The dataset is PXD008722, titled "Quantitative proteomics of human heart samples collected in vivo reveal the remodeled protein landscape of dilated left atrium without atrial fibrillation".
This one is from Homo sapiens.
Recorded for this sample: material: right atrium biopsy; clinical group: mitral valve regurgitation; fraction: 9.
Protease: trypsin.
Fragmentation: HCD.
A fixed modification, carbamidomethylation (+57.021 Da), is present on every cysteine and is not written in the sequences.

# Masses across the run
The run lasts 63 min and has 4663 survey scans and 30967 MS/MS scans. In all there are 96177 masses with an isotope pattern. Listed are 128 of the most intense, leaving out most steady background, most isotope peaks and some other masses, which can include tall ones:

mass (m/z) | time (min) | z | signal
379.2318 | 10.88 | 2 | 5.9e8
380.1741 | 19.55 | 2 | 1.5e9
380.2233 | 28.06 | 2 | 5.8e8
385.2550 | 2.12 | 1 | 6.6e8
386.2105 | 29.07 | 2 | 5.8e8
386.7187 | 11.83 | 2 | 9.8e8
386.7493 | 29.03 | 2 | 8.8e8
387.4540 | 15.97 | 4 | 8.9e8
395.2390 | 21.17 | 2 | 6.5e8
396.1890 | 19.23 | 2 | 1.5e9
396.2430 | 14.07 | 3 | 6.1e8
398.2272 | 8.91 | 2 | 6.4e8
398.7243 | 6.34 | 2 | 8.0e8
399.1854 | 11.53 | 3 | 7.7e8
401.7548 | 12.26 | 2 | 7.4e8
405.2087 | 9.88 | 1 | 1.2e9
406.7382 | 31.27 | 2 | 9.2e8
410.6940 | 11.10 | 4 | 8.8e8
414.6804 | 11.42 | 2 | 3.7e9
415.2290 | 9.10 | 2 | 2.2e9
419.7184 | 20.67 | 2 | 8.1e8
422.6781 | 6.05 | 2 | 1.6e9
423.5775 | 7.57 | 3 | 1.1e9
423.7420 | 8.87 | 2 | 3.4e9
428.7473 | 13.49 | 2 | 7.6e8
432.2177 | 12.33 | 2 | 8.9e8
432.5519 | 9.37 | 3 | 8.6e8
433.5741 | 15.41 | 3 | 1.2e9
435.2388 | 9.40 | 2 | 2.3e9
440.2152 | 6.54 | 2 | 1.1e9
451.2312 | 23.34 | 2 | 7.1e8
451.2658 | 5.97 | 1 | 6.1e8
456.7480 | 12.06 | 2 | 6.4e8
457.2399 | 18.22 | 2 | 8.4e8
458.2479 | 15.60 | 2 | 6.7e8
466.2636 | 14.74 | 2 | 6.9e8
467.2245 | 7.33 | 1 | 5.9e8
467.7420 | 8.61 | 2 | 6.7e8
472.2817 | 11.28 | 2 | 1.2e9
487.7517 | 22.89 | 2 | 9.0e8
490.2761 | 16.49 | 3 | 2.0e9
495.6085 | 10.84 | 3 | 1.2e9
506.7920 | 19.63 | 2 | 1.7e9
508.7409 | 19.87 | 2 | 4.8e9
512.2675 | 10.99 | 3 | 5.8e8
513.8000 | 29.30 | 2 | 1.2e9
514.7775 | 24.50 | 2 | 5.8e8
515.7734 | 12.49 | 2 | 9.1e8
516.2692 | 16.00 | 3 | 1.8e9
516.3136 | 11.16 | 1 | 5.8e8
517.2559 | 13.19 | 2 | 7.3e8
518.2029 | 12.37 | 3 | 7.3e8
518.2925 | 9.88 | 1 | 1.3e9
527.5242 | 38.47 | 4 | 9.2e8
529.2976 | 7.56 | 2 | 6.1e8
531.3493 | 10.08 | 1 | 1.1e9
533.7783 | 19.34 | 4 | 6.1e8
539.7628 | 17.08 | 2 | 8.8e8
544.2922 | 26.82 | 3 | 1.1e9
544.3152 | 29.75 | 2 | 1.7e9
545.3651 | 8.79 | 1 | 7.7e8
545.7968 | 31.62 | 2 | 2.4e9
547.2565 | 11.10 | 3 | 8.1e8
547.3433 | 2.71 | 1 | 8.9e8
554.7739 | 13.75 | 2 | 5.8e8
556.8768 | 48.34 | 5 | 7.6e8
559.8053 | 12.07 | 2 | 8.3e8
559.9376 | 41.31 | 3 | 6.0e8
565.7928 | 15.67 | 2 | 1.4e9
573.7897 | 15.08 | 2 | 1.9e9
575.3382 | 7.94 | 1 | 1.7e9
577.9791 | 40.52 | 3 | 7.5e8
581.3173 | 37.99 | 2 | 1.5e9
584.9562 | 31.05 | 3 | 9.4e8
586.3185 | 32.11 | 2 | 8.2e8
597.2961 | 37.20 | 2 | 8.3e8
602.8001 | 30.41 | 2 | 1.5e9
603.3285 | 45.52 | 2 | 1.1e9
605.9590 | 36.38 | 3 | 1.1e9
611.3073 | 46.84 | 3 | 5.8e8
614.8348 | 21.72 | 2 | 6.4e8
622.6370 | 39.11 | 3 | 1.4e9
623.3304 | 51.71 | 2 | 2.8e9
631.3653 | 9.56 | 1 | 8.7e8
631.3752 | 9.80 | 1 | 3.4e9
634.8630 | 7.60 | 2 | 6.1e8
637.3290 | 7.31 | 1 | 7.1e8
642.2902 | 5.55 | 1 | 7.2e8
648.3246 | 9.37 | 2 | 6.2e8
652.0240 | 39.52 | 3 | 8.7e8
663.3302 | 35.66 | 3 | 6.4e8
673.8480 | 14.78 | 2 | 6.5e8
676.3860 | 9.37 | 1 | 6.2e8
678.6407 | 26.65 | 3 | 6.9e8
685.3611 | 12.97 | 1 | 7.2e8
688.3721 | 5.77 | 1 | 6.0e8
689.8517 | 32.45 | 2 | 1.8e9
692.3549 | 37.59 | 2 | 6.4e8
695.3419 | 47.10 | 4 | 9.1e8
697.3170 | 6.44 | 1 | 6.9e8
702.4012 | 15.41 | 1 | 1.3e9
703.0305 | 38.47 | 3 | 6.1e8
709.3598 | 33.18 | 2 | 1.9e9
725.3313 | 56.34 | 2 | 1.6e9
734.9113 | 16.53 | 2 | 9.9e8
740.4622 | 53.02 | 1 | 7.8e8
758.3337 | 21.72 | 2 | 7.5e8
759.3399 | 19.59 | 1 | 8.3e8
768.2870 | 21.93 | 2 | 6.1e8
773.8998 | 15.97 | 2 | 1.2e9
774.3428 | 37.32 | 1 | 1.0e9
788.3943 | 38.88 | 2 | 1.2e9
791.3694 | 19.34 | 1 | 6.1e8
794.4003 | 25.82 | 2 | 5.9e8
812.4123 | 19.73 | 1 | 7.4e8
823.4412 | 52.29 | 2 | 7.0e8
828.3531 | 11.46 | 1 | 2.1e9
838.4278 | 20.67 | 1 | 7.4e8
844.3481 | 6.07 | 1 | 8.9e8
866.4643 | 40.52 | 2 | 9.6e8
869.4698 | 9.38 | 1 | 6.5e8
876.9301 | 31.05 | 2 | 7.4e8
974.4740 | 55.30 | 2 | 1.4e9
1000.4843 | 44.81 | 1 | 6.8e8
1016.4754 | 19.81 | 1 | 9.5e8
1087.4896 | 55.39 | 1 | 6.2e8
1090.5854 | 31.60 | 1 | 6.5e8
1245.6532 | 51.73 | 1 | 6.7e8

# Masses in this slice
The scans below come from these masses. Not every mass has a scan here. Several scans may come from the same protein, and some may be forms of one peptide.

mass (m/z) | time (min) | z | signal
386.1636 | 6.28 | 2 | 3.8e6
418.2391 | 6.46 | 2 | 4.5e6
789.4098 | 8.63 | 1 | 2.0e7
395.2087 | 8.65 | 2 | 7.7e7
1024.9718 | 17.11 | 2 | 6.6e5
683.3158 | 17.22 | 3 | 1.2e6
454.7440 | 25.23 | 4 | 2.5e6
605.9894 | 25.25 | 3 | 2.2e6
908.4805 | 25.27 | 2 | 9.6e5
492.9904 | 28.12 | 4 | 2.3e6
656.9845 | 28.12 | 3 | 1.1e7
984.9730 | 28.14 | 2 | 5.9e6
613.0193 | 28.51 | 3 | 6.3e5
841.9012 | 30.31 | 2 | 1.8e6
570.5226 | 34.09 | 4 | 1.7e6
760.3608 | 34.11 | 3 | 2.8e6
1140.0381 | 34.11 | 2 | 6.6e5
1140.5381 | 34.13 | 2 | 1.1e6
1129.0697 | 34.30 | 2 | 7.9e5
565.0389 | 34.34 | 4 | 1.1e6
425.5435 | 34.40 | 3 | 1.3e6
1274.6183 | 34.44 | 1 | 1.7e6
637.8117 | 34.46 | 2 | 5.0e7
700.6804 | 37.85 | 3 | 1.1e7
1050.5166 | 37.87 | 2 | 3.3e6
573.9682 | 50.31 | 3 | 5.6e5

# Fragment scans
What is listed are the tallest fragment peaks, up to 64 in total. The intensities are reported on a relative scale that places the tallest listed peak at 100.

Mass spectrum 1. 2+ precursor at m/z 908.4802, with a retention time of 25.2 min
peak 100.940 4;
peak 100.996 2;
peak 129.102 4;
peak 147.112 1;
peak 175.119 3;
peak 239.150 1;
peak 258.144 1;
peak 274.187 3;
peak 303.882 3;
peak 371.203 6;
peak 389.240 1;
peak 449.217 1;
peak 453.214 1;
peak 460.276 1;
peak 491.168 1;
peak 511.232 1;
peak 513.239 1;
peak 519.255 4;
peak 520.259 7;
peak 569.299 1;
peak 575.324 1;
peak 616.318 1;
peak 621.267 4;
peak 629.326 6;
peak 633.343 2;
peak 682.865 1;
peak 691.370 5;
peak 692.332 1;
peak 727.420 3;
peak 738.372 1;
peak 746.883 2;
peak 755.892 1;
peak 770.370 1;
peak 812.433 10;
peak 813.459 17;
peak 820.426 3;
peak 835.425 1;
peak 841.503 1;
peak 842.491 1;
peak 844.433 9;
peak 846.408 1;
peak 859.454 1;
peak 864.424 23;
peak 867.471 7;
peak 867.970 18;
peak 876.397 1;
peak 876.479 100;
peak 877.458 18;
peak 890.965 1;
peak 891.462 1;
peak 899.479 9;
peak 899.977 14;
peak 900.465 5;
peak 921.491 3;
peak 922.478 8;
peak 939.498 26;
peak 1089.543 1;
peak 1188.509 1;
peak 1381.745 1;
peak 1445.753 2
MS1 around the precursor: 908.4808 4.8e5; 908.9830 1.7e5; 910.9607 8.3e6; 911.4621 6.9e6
Assigned peaks: 147.112 is y1 | 877.458 is y7 | 1089.543 is y9 | 1445.753 is y12 | 371.203 is b3 | 727.420 is b6 | 939.498 is b8 | 835.425 is b14 2+ | 129.102 is y1-H2O | 813.459 is y7-CH4SO | 239.150 is b2-NH3 | 921.491 is b8-H2O | 922.478 is b8-NH3 | 770.370 is b13-NH3 2+ | 876.479 is precursor-CH4SO 2+ | 899.479 is precursor-H2O 2+ | 899.977 is precursor-H2O 2+ isotope
ID: VRDSLRPDHGLYM[Oxidation]IK, probability 0.90
From: Titin (TTN, Q8WZ42)

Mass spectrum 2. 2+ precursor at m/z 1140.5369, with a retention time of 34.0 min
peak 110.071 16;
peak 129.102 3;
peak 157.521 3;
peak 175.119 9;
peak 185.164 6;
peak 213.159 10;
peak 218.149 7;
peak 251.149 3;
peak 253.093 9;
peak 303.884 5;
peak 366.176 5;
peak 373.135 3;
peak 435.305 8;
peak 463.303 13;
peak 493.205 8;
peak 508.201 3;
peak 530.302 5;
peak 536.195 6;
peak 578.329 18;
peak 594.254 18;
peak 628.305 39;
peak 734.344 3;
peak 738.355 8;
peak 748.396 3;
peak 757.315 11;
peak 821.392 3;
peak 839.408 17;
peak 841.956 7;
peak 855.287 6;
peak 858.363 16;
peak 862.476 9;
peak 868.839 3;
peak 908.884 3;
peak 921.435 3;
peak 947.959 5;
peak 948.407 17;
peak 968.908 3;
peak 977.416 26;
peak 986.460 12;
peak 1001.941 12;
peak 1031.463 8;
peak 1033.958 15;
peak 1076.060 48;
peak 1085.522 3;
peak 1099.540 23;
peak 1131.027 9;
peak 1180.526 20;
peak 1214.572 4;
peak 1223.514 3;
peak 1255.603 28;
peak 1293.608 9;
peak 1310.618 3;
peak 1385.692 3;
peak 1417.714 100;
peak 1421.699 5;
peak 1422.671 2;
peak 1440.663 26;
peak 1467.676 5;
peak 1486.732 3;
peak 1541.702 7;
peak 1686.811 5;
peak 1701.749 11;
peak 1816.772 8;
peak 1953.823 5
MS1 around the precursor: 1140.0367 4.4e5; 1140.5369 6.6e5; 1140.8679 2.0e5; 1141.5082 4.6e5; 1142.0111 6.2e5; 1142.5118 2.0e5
Assigned peaks: 218.149 is y2 | 493.205 is y4 | 594.254 is y5 | 757.315 is y6 | 858.363 is y7 | 986.460 is y8 | 1099.540 is y9 | 1214.572 is y10 | 1440.663 is y12 | 1541.702 is y13 | 1701.749 is y14 | 1816.772 is y15 | 908.884 is y15 2+ | 1953.823 is y16 | 977.416 is y16 2+ | 1033.958 is y17 2+ | 213.159 is b2 | 463.303 is b4 | 578.329 is b5 | 738.355 is b6 | 839.408 is b7 | 1180.526 is b10 | 1293.608 is b11 | 1421.699 is b12 | 1031.463 is b17 2+ | 129.102 is y1-H2O | 968.908 is y16-NH3 2+ | 821.392 is b7-H2O | 185.164 is a2 | 435.305 is a4 | 1131.027 is precursor-H2O 2+ | 251.149 is internal-IH | 253.093 is internal-HD | 366.176 is internal-IHD | 110.071 is immonium H
ID: LVIHDCTPEDIKTYTCDAK selected as M+1, probability 0.99
From: Titin (TTN, Q8WZ42)

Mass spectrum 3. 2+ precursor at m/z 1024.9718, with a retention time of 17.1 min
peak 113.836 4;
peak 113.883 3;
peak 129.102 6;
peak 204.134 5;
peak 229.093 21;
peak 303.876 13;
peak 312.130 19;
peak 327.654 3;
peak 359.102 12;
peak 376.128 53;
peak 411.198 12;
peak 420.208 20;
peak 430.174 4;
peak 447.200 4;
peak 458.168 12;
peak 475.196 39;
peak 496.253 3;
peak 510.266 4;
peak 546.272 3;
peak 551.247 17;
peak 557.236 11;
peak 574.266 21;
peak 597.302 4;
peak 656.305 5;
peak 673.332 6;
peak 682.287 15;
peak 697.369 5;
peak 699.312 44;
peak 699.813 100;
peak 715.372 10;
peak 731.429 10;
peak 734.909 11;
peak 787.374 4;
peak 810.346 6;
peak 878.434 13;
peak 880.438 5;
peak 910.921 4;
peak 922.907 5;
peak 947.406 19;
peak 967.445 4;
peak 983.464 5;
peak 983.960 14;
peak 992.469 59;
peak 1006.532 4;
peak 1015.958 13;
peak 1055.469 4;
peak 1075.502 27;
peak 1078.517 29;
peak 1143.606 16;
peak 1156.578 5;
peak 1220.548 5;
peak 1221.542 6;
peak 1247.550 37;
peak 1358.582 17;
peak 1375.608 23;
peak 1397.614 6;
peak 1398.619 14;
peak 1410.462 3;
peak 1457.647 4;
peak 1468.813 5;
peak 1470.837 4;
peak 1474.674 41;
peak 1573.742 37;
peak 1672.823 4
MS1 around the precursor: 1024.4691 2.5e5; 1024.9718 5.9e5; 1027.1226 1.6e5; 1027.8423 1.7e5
Assigned peaks: 204.134 is y2 | 420.208 is y4 | 551.247 is y5 | 682.287 is y6 | 810.346 is y7 | 947.406 is y8 | 1075.502 is y9 | 1247.550 is y11 | 1375.608 is y12 | 1474.674 is y13 | 1573.742 is y14 | 787.374 is y14 2+ | 1672.823 is y15 | 967.445 is y17 2+ | 229.093 is b2 | 376.128 is b3 | 475.196 is b4 | 574.266 is b5 | 673.332 is b6 | 922.907 is b16 2+ | 129.102 is y1-H2O | 1358.582 is y12-NH3 | 1457.647 is y13-NH3 | 312.130 is b3-CH4SO | 359.102 is b3-NH3 | 411.198 is b4-CH4SO | 458.168 is b4-NH3 | 510.266 is b5-CH4SO | 557.236 is b5-NH3 | 656.305 is b6-NH3 | 447.200 is a4 | 546.272 is a5 | 992.469 is precursor-CH4SO 2+ | 1015.958 is precursor-NH3 2+
ID: NNM[Oxidation]VVVQGDKHQMMSEGK selected as M+1, probability 0.99
From: Titin (TTN, Q8WZ42)

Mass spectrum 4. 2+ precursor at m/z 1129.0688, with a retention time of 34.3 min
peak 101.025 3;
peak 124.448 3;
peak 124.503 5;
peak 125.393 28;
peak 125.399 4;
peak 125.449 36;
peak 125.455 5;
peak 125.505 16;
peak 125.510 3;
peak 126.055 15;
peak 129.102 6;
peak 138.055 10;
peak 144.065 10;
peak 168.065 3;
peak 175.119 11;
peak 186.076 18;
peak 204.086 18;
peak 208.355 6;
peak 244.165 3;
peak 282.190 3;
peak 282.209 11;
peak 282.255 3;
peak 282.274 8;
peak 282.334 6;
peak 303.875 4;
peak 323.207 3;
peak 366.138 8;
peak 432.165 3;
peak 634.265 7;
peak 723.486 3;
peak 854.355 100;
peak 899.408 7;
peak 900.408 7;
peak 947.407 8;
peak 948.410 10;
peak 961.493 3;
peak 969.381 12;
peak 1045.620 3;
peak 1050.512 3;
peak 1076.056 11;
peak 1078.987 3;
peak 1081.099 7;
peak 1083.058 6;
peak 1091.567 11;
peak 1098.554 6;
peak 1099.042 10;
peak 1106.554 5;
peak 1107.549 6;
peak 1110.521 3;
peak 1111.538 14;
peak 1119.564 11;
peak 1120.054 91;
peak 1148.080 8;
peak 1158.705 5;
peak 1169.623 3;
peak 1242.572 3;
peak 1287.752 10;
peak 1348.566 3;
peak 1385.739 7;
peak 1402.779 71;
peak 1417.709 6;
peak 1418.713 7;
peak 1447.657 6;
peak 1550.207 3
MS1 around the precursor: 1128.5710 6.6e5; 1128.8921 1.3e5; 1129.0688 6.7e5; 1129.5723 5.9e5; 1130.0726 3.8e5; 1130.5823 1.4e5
Assigned peaks: 175.119 is y1 | 854.355 is y7 | 969.381 is y8 | 1348.566 is y11 | 1050.512 is y18 2+ | 723.486 is b6 | 1045.620 is b9 | 1158.705 is b10 | 1287.752 is b11 | 1402.779 is b12 | 961.493 is b17 2+ | 432.165 is y3-NH3 | 1385.739 is b12-NH3 | 1119.564 is precursor-H2O 2+ | 1120.054 is precursor-NH3 2+
ID: RILVIQNAHLEDAGNYNCR selected as M+1, probability 0.99
From: Titin (TTN, Q8WZ42)

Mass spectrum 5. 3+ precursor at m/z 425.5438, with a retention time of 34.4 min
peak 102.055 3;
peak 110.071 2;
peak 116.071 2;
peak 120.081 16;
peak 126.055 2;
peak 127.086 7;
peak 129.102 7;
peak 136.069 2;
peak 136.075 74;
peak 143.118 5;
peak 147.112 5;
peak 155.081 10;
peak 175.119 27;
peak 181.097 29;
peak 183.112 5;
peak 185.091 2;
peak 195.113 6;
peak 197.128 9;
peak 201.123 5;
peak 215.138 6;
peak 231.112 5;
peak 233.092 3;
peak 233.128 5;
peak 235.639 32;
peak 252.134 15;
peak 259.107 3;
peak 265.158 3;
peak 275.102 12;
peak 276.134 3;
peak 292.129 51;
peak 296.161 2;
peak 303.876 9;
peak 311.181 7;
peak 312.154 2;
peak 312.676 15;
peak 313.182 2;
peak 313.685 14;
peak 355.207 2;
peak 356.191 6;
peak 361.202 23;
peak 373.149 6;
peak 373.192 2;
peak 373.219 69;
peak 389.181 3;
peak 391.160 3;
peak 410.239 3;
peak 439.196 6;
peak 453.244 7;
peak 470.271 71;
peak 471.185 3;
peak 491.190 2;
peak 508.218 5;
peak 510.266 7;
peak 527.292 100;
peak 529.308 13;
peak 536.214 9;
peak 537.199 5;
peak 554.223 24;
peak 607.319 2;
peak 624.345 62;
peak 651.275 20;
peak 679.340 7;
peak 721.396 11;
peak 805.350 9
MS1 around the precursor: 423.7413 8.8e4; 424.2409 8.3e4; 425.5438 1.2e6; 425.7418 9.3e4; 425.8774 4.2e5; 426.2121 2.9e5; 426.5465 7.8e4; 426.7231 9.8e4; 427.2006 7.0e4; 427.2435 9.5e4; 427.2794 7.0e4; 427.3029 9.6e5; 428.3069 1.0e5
Assigned peaks: 175.119 is y1 | 373.219 is y3 | 470.271 is y4 | 235.639 is y4 2+ | 527.292 is y5 | 624.345 is y6 | 312.676 is y6 2+ | 721.396 is y7 | 361.202 is y7 2+ | 292.129 is b2 | 439.196 is b3 | 554.223 is b4 | 651.275 is b5 | 805.350 is b7 | 355.207 is y3-H2O | 356.191 is y3-NH3 | 453.244 is y4-NH3 | 510.266 is y5-NH3 | 607.319 is y6-NH3 | 275.102 is b2-NH3 | 536.214 is b4-H2O | 537.199 is b4-NH3 | 127.086 is internal-PG-CO | 155.081 is internal-PG | 195.113 is internal-PP | 252.134 is internal-PPG | 276.134 is internal-QF | 296.161 is internal-PPT | 391.160 is internal-QFD | 120.081 is immonium F | 136.075 is immonium Y
ID: YQFDPPGPPTR, probability 0.99
From: Titin (TTN, Q8WZ42)

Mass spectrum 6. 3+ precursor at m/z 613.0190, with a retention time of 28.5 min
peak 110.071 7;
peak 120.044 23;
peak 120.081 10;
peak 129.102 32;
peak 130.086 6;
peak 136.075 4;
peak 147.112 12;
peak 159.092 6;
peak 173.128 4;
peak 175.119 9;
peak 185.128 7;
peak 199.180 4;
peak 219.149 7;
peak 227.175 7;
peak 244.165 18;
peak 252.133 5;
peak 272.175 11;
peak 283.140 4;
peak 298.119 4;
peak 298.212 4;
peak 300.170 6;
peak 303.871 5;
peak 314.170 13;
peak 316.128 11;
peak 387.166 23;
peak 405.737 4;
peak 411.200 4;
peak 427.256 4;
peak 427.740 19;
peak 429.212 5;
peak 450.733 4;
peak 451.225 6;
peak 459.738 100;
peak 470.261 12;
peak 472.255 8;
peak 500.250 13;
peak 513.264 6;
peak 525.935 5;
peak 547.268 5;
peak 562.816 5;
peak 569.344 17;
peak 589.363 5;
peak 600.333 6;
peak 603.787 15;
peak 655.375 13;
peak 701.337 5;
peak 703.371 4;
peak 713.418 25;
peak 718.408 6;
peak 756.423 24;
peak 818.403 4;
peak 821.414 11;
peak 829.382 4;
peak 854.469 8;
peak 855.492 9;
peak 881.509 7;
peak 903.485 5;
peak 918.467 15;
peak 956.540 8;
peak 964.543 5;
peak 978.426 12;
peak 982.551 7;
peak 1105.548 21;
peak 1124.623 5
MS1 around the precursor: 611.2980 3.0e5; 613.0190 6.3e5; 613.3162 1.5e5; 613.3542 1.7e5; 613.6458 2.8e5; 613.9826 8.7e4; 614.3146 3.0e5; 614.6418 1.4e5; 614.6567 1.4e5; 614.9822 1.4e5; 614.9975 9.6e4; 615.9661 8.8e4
Assigned peaks: 147.112 is y1 | 244.165 is y2 | 470.261 is y4 | 655.375 is y6 | 756.423 is y7 | 855.492 is y8 | 956.540 is y9 | 1124.623 is y11 | 562.816 is y11 2+ | 600.333 is b6 | 713.418 is b7 | 405.737 is b8 2+ | 881.509 is b9 | 982.551 is b10 | 129.102 is y1-H2O | 130.086 is y1-NH3 | 964.543 is b10-H2O
ID: AGTKIELPATVTGKPEPK, probability 0.99
From: Titin (TTN, Q8WZ42)

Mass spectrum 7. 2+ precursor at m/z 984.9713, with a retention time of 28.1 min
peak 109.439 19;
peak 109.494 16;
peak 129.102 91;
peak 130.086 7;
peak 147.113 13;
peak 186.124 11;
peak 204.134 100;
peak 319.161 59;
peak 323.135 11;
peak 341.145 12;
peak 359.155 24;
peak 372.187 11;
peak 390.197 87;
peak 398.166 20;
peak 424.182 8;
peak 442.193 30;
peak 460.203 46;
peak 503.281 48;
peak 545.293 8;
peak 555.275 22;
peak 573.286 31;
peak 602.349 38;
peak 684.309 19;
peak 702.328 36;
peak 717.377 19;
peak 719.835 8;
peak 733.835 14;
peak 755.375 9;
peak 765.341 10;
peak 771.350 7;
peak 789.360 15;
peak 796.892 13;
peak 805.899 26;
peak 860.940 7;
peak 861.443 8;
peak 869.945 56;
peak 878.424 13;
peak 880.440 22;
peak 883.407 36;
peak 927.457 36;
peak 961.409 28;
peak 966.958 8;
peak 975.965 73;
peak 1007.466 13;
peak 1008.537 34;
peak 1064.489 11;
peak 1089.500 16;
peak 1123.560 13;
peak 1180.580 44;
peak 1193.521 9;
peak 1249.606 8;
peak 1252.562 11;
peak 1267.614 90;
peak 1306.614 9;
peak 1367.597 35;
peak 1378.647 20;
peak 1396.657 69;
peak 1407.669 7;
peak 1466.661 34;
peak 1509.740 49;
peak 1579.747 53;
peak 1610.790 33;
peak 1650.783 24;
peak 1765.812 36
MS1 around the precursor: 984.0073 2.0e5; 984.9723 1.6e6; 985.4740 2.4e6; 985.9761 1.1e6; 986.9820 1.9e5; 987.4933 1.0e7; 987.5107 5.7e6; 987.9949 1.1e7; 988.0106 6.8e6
Assigned peaks: 147.113 is y1 | 204.134 is y2 | 319.161 is y3 | 390.197 is y4 | 503.281 is y5 | 602.349 is y6 | 717.377 is y7 | 880.440 is y8 | 1008.537 is y9 | 1123.560 is y10 | 1180.580 is y11 | 1267.614 is y12 | 1396.657 is y13 | 1509.740 is y14 | 755.375 is y14 2+ | 1610.790 is y15 | 805.899 is y15 2+ | 869.945 is y16 2+ | 927.457 is y17 2+ | 359.155 is b3 | 460.203 is b4 | 573.286 is b5 | 702.328 is b6 | 789.360 is b7 | 961.409 is b9 | 1089.500 is b10 | 1252.562 is b11 | 1367.597 is b12 | 1466.661 is b13 | 733.835 is b13 2+ | 1579.747 is b14 | 1650.783 is b15 | 1765.812 is b16 | 883.407 is b16 2+ | 129.102 is y1-H2O | 130.086 is y1-NH3 | 186.124 is y2-H2O | 372.187 is y4-H2O | 1249.606 is y12-H2O | 1378.647 is y13-H2O | 796.892 is y15-H2O 2+ | 860.940 is y16-H2O 2+ | 341.145 is b3-H2O | 442.193 is b4-H2O | 555.275 is b5-H2O | 771.350 is b7-H2O | 545.293 is a5 | 975.965 is precursor-H2O 2+ | 861.443 is y16-H2O 2+ isotope
ID: DDKTLESGDKYDVIADGK, probability 0.99
From: Titin (TTN, Q8WZ42)

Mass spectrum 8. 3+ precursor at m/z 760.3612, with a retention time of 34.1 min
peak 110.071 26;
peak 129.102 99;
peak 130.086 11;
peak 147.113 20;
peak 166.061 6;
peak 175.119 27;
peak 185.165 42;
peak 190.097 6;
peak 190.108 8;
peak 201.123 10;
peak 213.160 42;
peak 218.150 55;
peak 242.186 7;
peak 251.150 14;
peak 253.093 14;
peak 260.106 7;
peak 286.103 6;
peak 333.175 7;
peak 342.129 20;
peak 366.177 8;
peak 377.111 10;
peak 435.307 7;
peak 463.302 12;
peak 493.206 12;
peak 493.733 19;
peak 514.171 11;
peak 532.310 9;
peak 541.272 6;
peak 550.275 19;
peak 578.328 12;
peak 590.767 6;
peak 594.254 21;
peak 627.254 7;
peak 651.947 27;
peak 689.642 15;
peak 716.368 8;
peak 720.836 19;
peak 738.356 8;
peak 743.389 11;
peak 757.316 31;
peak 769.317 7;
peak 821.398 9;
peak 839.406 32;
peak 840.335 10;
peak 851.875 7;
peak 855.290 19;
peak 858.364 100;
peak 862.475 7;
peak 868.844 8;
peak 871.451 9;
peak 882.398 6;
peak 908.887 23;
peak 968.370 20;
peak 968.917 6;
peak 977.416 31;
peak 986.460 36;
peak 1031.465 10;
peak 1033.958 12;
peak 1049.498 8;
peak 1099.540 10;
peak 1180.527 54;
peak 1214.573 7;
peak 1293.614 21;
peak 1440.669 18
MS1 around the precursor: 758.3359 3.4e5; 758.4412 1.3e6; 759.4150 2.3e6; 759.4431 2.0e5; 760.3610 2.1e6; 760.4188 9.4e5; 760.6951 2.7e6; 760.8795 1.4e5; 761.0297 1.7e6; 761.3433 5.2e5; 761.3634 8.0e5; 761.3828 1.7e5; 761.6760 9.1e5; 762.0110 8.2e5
Assigned peaks: 147.113 is y1 | 218.150 is y2 | 333.175 is y3 | 493.206 is y4 | 594.254 is y5 | 757.316 is y6 | 858.364 is y7 | 986.460 is y8 | 493.733 is y8 2+ | 1099.540 is y9 | 550.275 is y9 2+ | 1214.573 is y10 | 1440.669 is y12 | 720.836 is y12 2+ | 908.887 is y15 2+ | 977.416 is y16 2+ | 651.947 is y16 3+ | 1033.958 is y17 2+ | 689.642 is y17 3+ | 213.160 is b2 | 463.302 is b4 | 578.328 is b5 | 738.356 is b6 | 839.406 is b7 | 1180.527 is b10 | 590.767 is b10 2+ | 1293.614 is b11 | 1031.465 is b17 2+ | 129.102 is y1-H2O | 130.086 is y1-NH3 | 201.123 is y2-NH3 | 541.272 is y9-H2O 2+ | 821.398 is b7-H2O | 185.165 is a2 | 435.307 is a4 | 242.186 is internal-IK | 251.150 is internal-IH | 253.093 is internal-HD | 342.129 is internal-PED | 366.177 is internal-IHD | 377.111 is internal-DCT | 514.171 is internal-HDCT | 110.071 is immonium H
ID: LVIHDCTPEDIKTYTCDAK, probability 0.99
From: Titin (TTN, Q8WZ42)

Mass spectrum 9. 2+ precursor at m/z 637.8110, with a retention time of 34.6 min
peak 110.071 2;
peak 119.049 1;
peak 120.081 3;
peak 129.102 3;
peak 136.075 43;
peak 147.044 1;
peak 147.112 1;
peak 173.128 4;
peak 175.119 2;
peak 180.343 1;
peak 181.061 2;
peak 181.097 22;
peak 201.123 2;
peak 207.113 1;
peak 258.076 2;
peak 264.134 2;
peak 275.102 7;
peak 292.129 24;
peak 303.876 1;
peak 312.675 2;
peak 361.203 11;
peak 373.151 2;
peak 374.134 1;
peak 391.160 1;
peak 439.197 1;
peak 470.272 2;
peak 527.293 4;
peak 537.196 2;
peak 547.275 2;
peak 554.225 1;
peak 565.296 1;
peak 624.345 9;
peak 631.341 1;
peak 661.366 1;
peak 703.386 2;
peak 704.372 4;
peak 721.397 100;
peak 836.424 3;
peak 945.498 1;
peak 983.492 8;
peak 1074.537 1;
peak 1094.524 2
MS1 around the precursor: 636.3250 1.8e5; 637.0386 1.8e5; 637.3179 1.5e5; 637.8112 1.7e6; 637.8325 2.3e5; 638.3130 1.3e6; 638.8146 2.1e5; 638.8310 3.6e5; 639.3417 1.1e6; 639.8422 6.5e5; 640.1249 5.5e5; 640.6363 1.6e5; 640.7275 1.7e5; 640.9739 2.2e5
Same neutral mass as scan 5, in a different charge state and at about the same time. Recurring here: that scan's b4, y1, y4, y5, y6, y6 2+, y7 and y7 2+.
Assigned peaks: 175.119 is y1 | 470.272 is y4 | 527.293 is y5 | 624.345 is y6 | 312.675 is y6 2+ | 721.397 is y7 | 361.203 is y7 2+ | 836.424 is y8 | 983.492 is y9 | 292.129 is b2 | 439.197 is b3 | 554.225 is b4 | 703.386 is y7-H2O | 704.372 is y7-NH3 | 1094.524 is y10-NH3 | 547.275 is y10-H2O 2+ | 275.102 is b2-NH3 | 537.196 is b4-NH3 | 264.134 is a2 | 391.160 is internal-QFD | 120.081 is immonium F | 136.075 is immonium Y
ID: YQFDPPGPPTR, probability 0.99
From: Titin (TTN, Q8WZ42)

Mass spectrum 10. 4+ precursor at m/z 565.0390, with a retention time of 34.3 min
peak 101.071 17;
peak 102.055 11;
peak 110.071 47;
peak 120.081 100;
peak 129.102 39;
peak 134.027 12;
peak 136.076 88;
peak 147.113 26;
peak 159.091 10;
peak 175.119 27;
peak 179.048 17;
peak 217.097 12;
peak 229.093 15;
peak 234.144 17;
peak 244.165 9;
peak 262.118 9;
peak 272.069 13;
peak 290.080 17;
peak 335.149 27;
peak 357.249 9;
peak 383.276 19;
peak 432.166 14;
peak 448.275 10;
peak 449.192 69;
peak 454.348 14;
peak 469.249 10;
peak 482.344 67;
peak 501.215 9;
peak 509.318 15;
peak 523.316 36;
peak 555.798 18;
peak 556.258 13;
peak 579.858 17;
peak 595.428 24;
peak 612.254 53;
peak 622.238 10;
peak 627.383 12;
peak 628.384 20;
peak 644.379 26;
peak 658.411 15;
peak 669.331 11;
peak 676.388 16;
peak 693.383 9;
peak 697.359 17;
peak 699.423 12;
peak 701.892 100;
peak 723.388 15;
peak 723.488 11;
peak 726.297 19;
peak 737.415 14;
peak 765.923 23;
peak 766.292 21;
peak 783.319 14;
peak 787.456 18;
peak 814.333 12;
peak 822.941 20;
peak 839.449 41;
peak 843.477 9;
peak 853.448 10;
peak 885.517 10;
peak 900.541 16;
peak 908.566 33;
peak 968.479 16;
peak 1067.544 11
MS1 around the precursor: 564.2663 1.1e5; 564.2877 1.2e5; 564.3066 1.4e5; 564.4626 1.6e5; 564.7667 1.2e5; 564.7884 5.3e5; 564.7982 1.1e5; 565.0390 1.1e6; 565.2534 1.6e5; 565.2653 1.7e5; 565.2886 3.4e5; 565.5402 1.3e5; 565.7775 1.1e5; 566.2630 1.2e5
Assigned peaks: 175.119 is y1 | 335.149 is y2 | 449.192 is y3 | 612.254 is y4 | 726.297 is y5 | 783.319 is y6 | 383.276 is b3 | 482.344 is b4 | 595.428 is b5 | 723.488 is b6 | 908.566 is b8 | 523.316 is b9 2+ | 579.858 is b10 2+ | 644.379 is b11 2+ | 701.892 is b12 2+ | 737.415 is b13 2+ | 765.923 is b14 2+ | 822.941 is b15 2+ | 432.166 is y3-NH3 | 766.292 is y6-NH3 | 693.383 is b12-NH3 2+ | 454.348 is a4 | 101.071 is immonium Q | 102.055 is immonium E | 110.071 is immonium H | 136.076 is immonium Y
ID: RILVIQNAHLEDAGNYNCR selected as M+1, probability 0.99
From: Titin (TTN, Q8WZ42)

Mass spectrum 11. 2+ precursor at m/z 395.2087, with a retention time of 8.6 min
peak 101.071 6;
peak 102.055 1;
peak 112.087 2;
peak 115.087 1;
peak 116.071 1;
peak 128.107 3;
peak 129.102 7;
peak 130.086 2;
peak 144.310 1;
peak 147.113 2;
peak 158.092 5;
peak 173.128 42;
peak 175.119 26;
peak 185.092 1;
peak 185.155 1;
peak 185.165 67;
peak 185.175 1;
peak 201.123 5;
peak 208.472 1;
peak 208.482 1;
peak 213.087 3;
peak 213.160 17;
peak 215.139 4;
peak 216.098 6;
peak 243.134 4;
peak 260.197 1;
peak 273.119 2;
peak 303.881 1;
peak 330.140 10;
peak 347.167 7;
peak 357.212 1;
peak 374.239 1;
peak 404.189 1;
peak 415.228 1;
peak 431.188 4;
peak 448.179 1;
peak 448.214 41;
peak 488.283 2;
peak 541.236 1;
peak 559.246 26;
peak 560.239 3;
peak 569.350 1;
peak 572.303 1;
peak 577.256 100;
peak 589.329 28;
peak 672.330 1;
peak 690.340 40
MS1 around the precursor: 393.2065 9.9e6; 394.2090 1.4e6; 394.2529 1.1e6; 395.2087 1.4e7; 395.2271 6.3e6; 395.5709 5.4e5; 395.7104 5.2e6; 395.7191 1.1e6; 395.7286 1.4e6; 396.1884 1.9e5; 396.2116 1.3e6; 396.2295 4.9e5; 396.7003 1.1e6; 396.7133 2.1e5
Assigned peaks: 175.119 is y1 | 347.167 is y3 | 448.214 is y4 | 577.256 is y5 | 690.340 is y6 | 213.160 is b2 | 158.092 is y1-NH3 | 273.119 is y2-NH3 | 330.140 is y3-NH3 | 431.188 is y4-NH3 | 216.098 is y4-NH3 2+ | 559.246 is y5-H2O | 672.330 is y6-H2O | 185.165 is a2 | 215.139 is internal-LE-CO | 243.134 is internal-LE | 102.055 is immonium E | 112.087 is immonium R-NH3
ID: VLETGDR, probability 0.99
From: Titin (TTN, Q8WZ42)

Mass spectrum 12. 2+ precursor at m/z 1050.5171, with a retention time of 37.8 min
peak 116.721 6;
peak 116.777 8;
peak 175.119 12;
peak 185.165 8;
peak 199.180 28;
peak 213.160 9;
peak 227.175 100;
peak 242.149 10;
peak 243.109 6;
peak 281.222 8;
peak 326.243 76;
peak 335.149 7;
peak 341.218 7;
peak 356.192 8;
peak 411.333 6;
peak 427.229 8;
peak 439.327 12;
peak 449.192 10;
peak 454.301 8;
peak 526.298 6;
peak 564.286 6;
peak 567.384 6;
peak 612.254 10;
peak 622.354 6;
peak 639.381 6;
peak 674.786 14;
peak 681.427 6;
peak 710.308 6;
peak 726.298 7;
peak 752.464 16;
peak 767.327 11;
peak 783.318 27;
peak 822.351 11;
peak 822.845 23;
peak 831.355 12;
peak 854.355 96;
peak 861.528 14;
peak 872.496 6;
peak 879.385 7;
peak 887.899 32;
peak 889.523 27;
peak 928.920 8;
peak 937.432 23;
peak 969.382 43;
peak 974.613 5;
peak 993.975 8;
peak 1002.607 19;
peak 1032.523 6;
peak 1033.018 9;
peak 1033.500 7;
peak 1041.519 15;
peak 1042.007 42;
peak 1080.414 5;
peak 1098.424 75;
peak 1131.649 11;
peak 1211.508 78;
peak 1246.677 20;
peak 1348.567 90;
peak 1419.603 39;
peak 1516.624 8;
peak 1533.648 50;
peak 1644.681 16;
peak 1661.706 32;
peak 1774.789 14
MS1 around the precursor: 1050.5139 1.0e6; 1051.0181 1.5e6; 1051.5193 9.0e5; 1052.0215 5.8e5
Assigned peaks: 175.119 is y1 | 335.149 is y2 | 449.192 is y3 | 612.254 is y4 | 726.298 is y5 | 783.318 is y6 | 854.355 is y7 | 969.382 is y8 | 1098.424 is y9 | 1211.508 is y10 | 1348.567 is y11 | 674.786 is y11 2+ | 1419.603 is y12 | 710.308 is y12 2+ | 1533.648 is y13 | 767.327 is y13 2+ | 1661.706 is y14 | 831.355 is y14 2+ | 1774.789 is y15 | 887.899 is y15 2+ | 937.432 is y16 2+ | 993.975 is y17 2+ | 227.175 is b2 | 326.243 is b3 | 439.327 is b4 | 567.384 is b5 | 681.427 is b6 | 752.464 is b7 | 889.523 is b8 | 1002.607 is b9 | 1131.649 is b10 | 1246.677 is b11 | 1080.414 is y9-H2O | 1516.624 is y13-NH3 | 1644.681 is y14-NH3 | 822.351 is y14-H2O 2+ | 822.845 is y14-NH3 2+ | 879.385 is y15-NH3 2+ | 928.920 is y16-NH3 2+ | 872.496 is b8-NH3 | 199.180 is a2 | 411.333 is a4 | 861.528 is a8 | 974.613 is a9 | 1041.519 is precursor-H2O 2+ | 1042.007 is precursor-NH3 2+ | 185.165 is internal-LV-CO | 213.160 is internal-LV | 242.149 is internal-IQ | 243.109 is internal-QN | 341.218 is internal-VIQ | 356.192 is internal-IQN | 427.229 is internal-IQNA | 454.301 is internal-LVIQ
ID: ILVIQNAHLEDAGNYNCR, probability 0.99
From: Titin (TTN, Q8WZ42)

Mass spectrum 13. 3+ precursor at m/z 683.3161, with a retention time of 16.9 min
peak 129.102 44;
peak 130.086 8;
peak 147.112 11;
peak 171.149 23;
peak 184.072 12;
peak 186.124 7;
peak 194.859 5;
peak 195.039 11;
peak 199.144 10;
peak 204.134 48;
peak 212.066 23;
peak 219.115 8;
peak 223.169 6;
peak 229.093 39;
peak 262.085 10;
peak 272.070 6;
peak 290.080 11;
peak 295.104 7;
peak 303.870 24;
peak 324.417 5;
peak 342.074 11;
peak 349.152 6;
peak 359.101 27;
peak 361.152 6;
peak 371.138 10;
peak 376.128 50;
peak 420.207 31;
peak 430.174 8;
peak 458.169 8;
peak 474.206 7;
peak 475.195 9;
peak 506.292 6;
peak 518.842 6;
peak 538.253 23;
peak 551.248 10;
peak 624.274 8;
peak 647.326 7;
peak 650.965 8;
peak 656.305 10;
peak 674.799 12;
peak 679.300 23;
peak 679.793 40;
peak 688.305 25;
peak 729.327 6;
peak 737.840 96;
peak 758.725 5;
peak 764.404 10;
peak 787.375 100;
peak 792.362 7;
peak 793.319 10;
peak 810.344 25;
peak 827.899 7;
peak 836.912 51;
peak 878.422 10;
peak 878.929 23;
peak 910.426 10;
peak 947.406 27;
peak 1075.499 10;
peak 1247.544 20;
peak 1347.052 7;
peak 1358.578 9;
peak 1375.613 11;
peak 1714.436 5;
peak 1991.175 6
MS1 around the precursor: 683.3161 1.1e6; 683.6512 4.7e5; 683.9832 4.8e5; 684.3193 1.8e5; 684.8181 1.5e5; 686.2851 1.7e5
Assigned peaks: 147.112 is y1 | 204.134 is y2 | 420.207 is y4 | 551.248 is y5 | 810.344 is y7 | 947.406 is y8 | 474.206 is y8 2+ | 1075.499 is y9 | 538.253 is y9 2+ | 1247.544 is y11 | 624.274 is y11 2+ | 1375.613 is y12 | 688.305 is y12 2+ | 737.840 is y13 2+ | 787.375 is y14 2+ | 836.912 is y15 2+ | 910.426 is y16 2+ | 229.093 is b2 | 376.128 is b3 | 475.195 is b4 | 129.102 is y1-H2O | 130.086 is y1-NH3 | 186.124 is y2-H2O | 793.319 is y7-NH3 | 1358.578 is y12-NH3 | 679.300 is y12-H2O 2+ | 679.793 is y12-NH3 2+ | 729.327 is y13-NH3 2+ | 827.899 is y15-H2O 2+ | 878.422 is y16-CH4SO 2+ | 212.066 is b2-NH3 | 359.101 is b3-NH3 | 458.169 is b4-NH3 | 656.305 is b6-NH3 | 171.149 is internal-VV-CO | 199.144 is internal-VV | 262.085 is internal-NM[Oxidation] | 361.152 is internal-NM[Oxidation]V
ID: NNM[Oxidation]VVVQGDKHQMMSEGK, probability 0.99
From: Titin (TTN, Q8WZ42)

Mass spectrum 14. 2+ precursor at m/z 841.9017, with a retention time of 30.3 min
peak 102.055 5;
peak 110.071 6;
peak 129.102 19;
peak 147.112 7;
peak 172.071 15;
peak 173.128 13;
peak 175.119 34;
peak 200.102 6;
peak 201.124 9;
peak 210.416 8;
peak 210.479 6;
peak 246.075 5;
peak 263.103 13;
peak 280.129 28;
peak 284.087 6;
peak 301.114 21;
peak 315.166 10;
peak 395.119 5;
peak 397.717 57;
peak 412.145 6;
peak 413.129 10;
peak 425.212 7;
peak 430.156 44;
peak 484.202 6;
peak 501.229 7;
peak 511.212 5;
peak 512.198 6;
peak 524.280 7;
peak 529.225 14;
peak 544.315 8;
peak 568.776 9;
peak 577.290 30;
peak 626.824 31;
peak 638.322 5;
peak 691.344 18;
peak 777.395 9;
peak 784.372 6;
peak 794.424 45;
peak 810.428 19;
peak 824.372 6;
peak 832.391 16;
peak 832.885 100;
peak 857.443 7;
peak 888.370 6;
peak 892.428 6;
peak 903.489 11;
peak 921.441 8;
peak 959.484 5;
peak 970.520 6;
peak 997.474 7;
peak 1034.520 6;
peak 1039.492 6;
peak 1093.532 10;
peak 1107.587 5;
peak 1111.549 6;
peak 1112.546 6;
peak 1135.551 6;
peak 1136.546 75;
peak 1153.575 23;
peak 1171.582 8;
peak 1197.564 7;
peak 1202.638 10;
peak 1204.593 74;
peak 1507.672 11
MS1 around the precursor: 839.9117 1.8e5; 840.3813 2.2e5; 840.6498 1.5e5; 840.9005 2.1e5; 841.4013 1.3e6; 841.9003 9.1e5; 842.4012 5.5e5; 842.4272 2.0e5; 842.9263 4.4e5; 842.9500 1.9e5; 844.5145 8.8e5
Assigned peaks: 175.119 is y1 | 425.212 is y3 | 524.280 is y4 | 794.424 is y6 | 1153.575 is y9 | 577.290 is y9 2+ | 626.824 is y10 2+ | 691.344 is y11 2+ | 784.372 is y13 2+ | 172.071 is b2 | 301.114 is b3 | 430.156 is b4 | 529.225 is b5 | 888.370 is b8 | 1507.672 is b13 | 777.395 is y6-NH3 | 892.428 is y7-NH3 | 1039.492 is y8-NH3 | 1136.546 is y9-NH3 | 568.776 is y9-NH3 2+ | 284.087 is b3-NH3 | 412.145 is b4-H2O | 413.129 is b4-NH3 | 511.212 is b5-H2O | 512.198 is b5-NH3 | 501.229 is a5 | 832.391 is precursor-H2O 2+ | 832.885 is precursor-NH3 2+ | 263.103 is internal-FD | 102.055 is immonium E
ID: NGEEVPFDNRVSYR selected as M+1, probability 0.99
From: Titin (TTN, Q8WZ42)

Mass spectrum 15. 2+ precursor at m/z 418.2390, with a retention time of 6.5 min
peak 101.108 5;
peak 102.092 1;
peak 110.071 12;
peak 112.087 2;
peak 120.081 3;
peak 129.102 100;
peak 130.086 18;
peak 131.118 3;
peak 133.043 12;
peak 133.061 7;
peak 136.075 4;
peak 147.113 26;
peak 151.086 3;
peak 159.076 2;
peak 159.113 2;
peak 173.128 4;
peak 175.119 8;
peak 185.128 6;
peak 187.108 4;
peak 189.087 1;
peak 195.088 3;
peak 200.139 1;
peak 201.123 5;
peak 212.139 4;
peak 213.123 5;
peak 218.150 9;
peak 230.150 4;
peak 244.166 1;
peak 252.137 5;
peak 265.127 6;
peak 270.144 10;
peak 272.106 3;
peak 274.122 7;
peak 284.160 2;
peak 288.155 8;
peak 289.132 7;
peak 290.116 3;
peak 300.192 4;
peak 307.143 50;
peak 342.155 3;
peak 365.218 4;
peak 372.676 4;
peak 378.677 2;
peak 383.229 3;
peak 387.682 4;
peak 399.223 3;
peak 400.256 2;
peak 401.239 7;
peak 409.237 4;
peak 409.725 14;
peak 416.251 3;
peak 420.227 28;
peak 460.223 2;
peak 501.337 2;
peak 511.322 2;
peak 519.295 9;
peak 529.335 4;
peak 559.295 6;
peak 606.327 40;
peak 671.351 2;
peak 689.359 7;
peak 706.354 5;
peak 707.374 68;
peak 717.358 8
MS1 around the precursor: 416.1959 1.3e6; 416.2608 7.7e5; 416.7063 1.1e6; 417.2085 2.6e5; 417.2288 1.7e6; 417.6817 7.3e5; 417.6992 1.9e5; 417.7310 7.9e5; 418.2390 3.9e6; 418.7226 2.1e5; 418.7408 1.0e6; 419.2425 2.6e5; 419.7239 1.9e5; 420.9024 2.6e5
Assigned peaks: 147.113 is y1 | 307.143 is y2 | 420.227 is y3 | 519.295 is y4 | 606.327 is y5 | 707.374 is y6 | 230.150 is b2 | 416.251 is b4 | 529.335 is b5 | 689.359 is b6 | 129.102 is y1-H2O | 130.086 is y1-NH3 | 289.132 is y2-H2O | 290.116 is y2-NH3 | 212.139 is b2-H2O | 213.123 is b2-NH3 | 399.223 is b4-NH3 | 511.322 is b5-H2O | 671.351 is b6-H2O | 101.108 is a1 | 501.337 is a5 | 409.237 is precursor-H2O 2+ | 409.725 is precursor-NH3 2+ | 159.113 is internal-SV-CO | 187.108 is internal-SV | 189.087 is internal-TS | 270.144 is internal-TSV-H2O | 274.122 is internal-LC | 288.155 is internal-TSV | 300.192 is internal-SVL | 401.239 is internal-TSVL | 460.223 is internal-SVLC | 133.043 is immonium C(cam)
ID: KTSVLCK, probability 0.99
From: Titin (TTN, Q8WZ42)

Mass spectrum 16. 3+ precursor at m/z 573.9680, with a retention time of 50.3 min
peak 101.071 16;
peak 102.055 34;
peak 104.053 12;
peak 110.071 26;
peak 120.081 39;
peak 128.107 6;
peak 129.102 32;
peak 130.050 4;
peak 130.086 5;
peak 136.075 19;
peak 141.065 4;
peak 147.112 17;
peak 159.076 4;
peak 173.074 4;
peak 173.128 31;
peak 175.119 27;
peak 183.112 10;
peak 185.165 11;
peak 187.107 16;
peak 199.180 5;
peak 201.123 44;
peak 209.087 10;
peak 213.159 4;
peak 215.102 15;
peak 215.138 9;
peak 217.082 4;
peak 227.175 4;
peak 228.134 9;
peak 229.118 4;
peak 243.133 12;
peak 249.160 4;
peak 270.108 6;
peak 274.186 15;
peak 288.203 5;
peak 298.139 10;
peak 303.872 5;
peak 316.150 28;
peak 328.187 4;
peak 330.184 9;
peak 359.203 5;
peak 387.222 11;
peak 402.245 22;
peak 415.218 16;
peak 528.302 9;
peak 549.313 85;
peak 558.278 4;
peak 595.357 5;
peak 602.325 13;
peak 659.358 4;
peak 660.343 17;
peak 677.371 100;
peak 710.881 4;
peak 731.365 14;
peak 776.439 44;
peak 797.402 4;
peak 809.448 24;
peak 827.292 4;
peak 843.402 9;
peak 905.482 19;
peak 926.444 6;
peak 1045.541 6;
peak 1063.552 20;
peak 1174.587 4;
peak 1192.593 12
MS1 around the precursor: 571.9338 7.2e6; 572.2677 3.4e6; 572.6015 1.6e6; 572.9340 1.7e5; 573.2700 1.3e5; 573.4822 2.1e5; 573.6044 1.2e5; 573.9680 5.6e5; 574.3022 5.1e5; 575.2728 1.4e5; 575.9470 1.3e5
Assigned peaks: 175.119 is y1 | 274.186 is y2 | 402.245 is y3 | 549.313 is y4 | 677.371 is y5 | 776.439 is y6 | 905.482 is y7 | 1063.552 is y9 | 1192.593 is y10 | 201.123 is b2 | 316.150 is b3 | 415.218 is b4 | 528.302 is b5 | 660.343 is y5-NH3 | 1045.541 is y9-H2O | 1174.587 is y10-H2O | 183.112 is b2-H2O | 298.139 is b3-H2O | 797.402 is b8-H2O | 926.444 is b9-H2O | 173.128 is a2 | 387.222 is a4 | 141.065 is internal-GT-H2O | 159.076 is internal-GT | 185.165 is internal-VI-CO | 187.107 is internal-DV-CO | 213.159 is internal-VI | 215.102 is internal-DV | 215.138 is internal-IE-CO | 217.082 is internal-TD | 228.134 is internal-VQ | 229.118 is internal-EV | 243.133 is internal-IE | 328.187 is internal-DVI | 101.071 is immonium Q | 102.055 is immonium E | 120.081 is immonium F
ID: VTDVIEGTEVQFQVR, probability 0.99
From: Titin (TTN, Q8WZ42)

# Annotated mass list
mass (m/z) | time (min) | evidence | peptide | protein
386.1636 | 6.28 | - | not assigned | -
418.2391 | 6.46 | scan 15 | KTSVLCK | TTN
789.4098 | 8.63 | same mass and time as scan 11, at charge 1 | VLETGDR | TTN
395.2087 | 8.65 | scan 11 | VLETGDR | TTN
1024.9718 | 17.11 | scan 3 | NNM[Oxidation]VVVQGDKHQMMSEGK selected as M+1 | TTN
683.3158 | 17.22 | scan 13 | NNM[Oxidation]VVVQGDKHQMMSEGK | TTN
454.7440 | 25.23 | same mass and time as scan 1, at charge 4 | VRDSLRPDHGLYM[Oxidation]IK | TTN
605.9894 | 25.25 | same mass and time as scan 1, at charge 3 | VRDSLRPDHGLYM[Oxidation]IK | TTN
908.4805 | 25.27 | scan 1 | VRDSLRPDHGLYM[Oxidation]IK | TTN
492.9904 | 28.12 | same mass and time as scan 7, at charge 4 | DDKTLESGDKYDVIADGK | TTN
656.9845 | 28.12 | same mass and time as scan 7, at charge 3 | DDKTLESGDKYDVIADGK | TTN
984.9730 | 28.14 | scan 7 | DDKTLESGDKYDVIADGK | TTN
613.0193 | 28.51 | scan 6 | AGTKIELPATVTGKPEPK | TTN
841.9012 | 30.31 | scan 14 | NGEEVPFDNRVSYR selected as M+1 | TTN
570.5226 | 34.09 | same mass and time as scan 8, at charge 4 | LVIHDCTPEDIKTYTCDAK | TTN
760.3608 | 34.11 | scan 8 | LVIHDCTPEDIKTYTCDAK | TTN
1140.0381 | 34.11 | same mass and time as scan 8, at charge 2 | LVIHDCTPEDIKTYTCDAK | TTN
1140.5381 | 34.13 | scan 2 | LVIHDCTPEDIKTYTCDAK selected as M+1 | TTN
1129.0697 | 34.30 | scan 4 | RILVIQNAHLEDAGNYNCR selected as M+1 | TTN
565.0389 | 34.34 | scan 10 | RILVIQNAHLEDAGNYNCR selected as M+1 | TTN
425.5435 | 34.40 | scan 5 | YQFDPPGPPTR | TTN
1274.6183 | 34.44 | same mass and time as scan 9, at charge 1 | YQFDPPGPPTR | TTN
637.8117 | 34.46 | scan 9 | YQFDPPGPPTR | TTN
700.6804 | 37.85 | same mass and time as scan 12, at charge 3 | ILVIQNAHLEDAGNYNCR | TTN
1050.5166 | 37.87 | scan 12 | ILVIQNAHLEDAGNYNCR | TTN
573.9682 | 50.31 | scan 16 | VTDVIEGTEVQFQVR | TTN

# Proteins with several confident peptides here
- Scans 1, 2, 3, 4, 5, 6, 7, 8, 9, 10, 11, 12, 13, 14, 15 and 16: 12 peptides of Titin (TTN, Q8WZ42). These scans cover residues 13268-13286, 13444-13462, 13514-13531, 13696-13709, 13874-13891, 14361-14367, 14631-14648, 14805-14815, 15172-15186, 15695-15709 and 15742-15748 of its 34350 residues.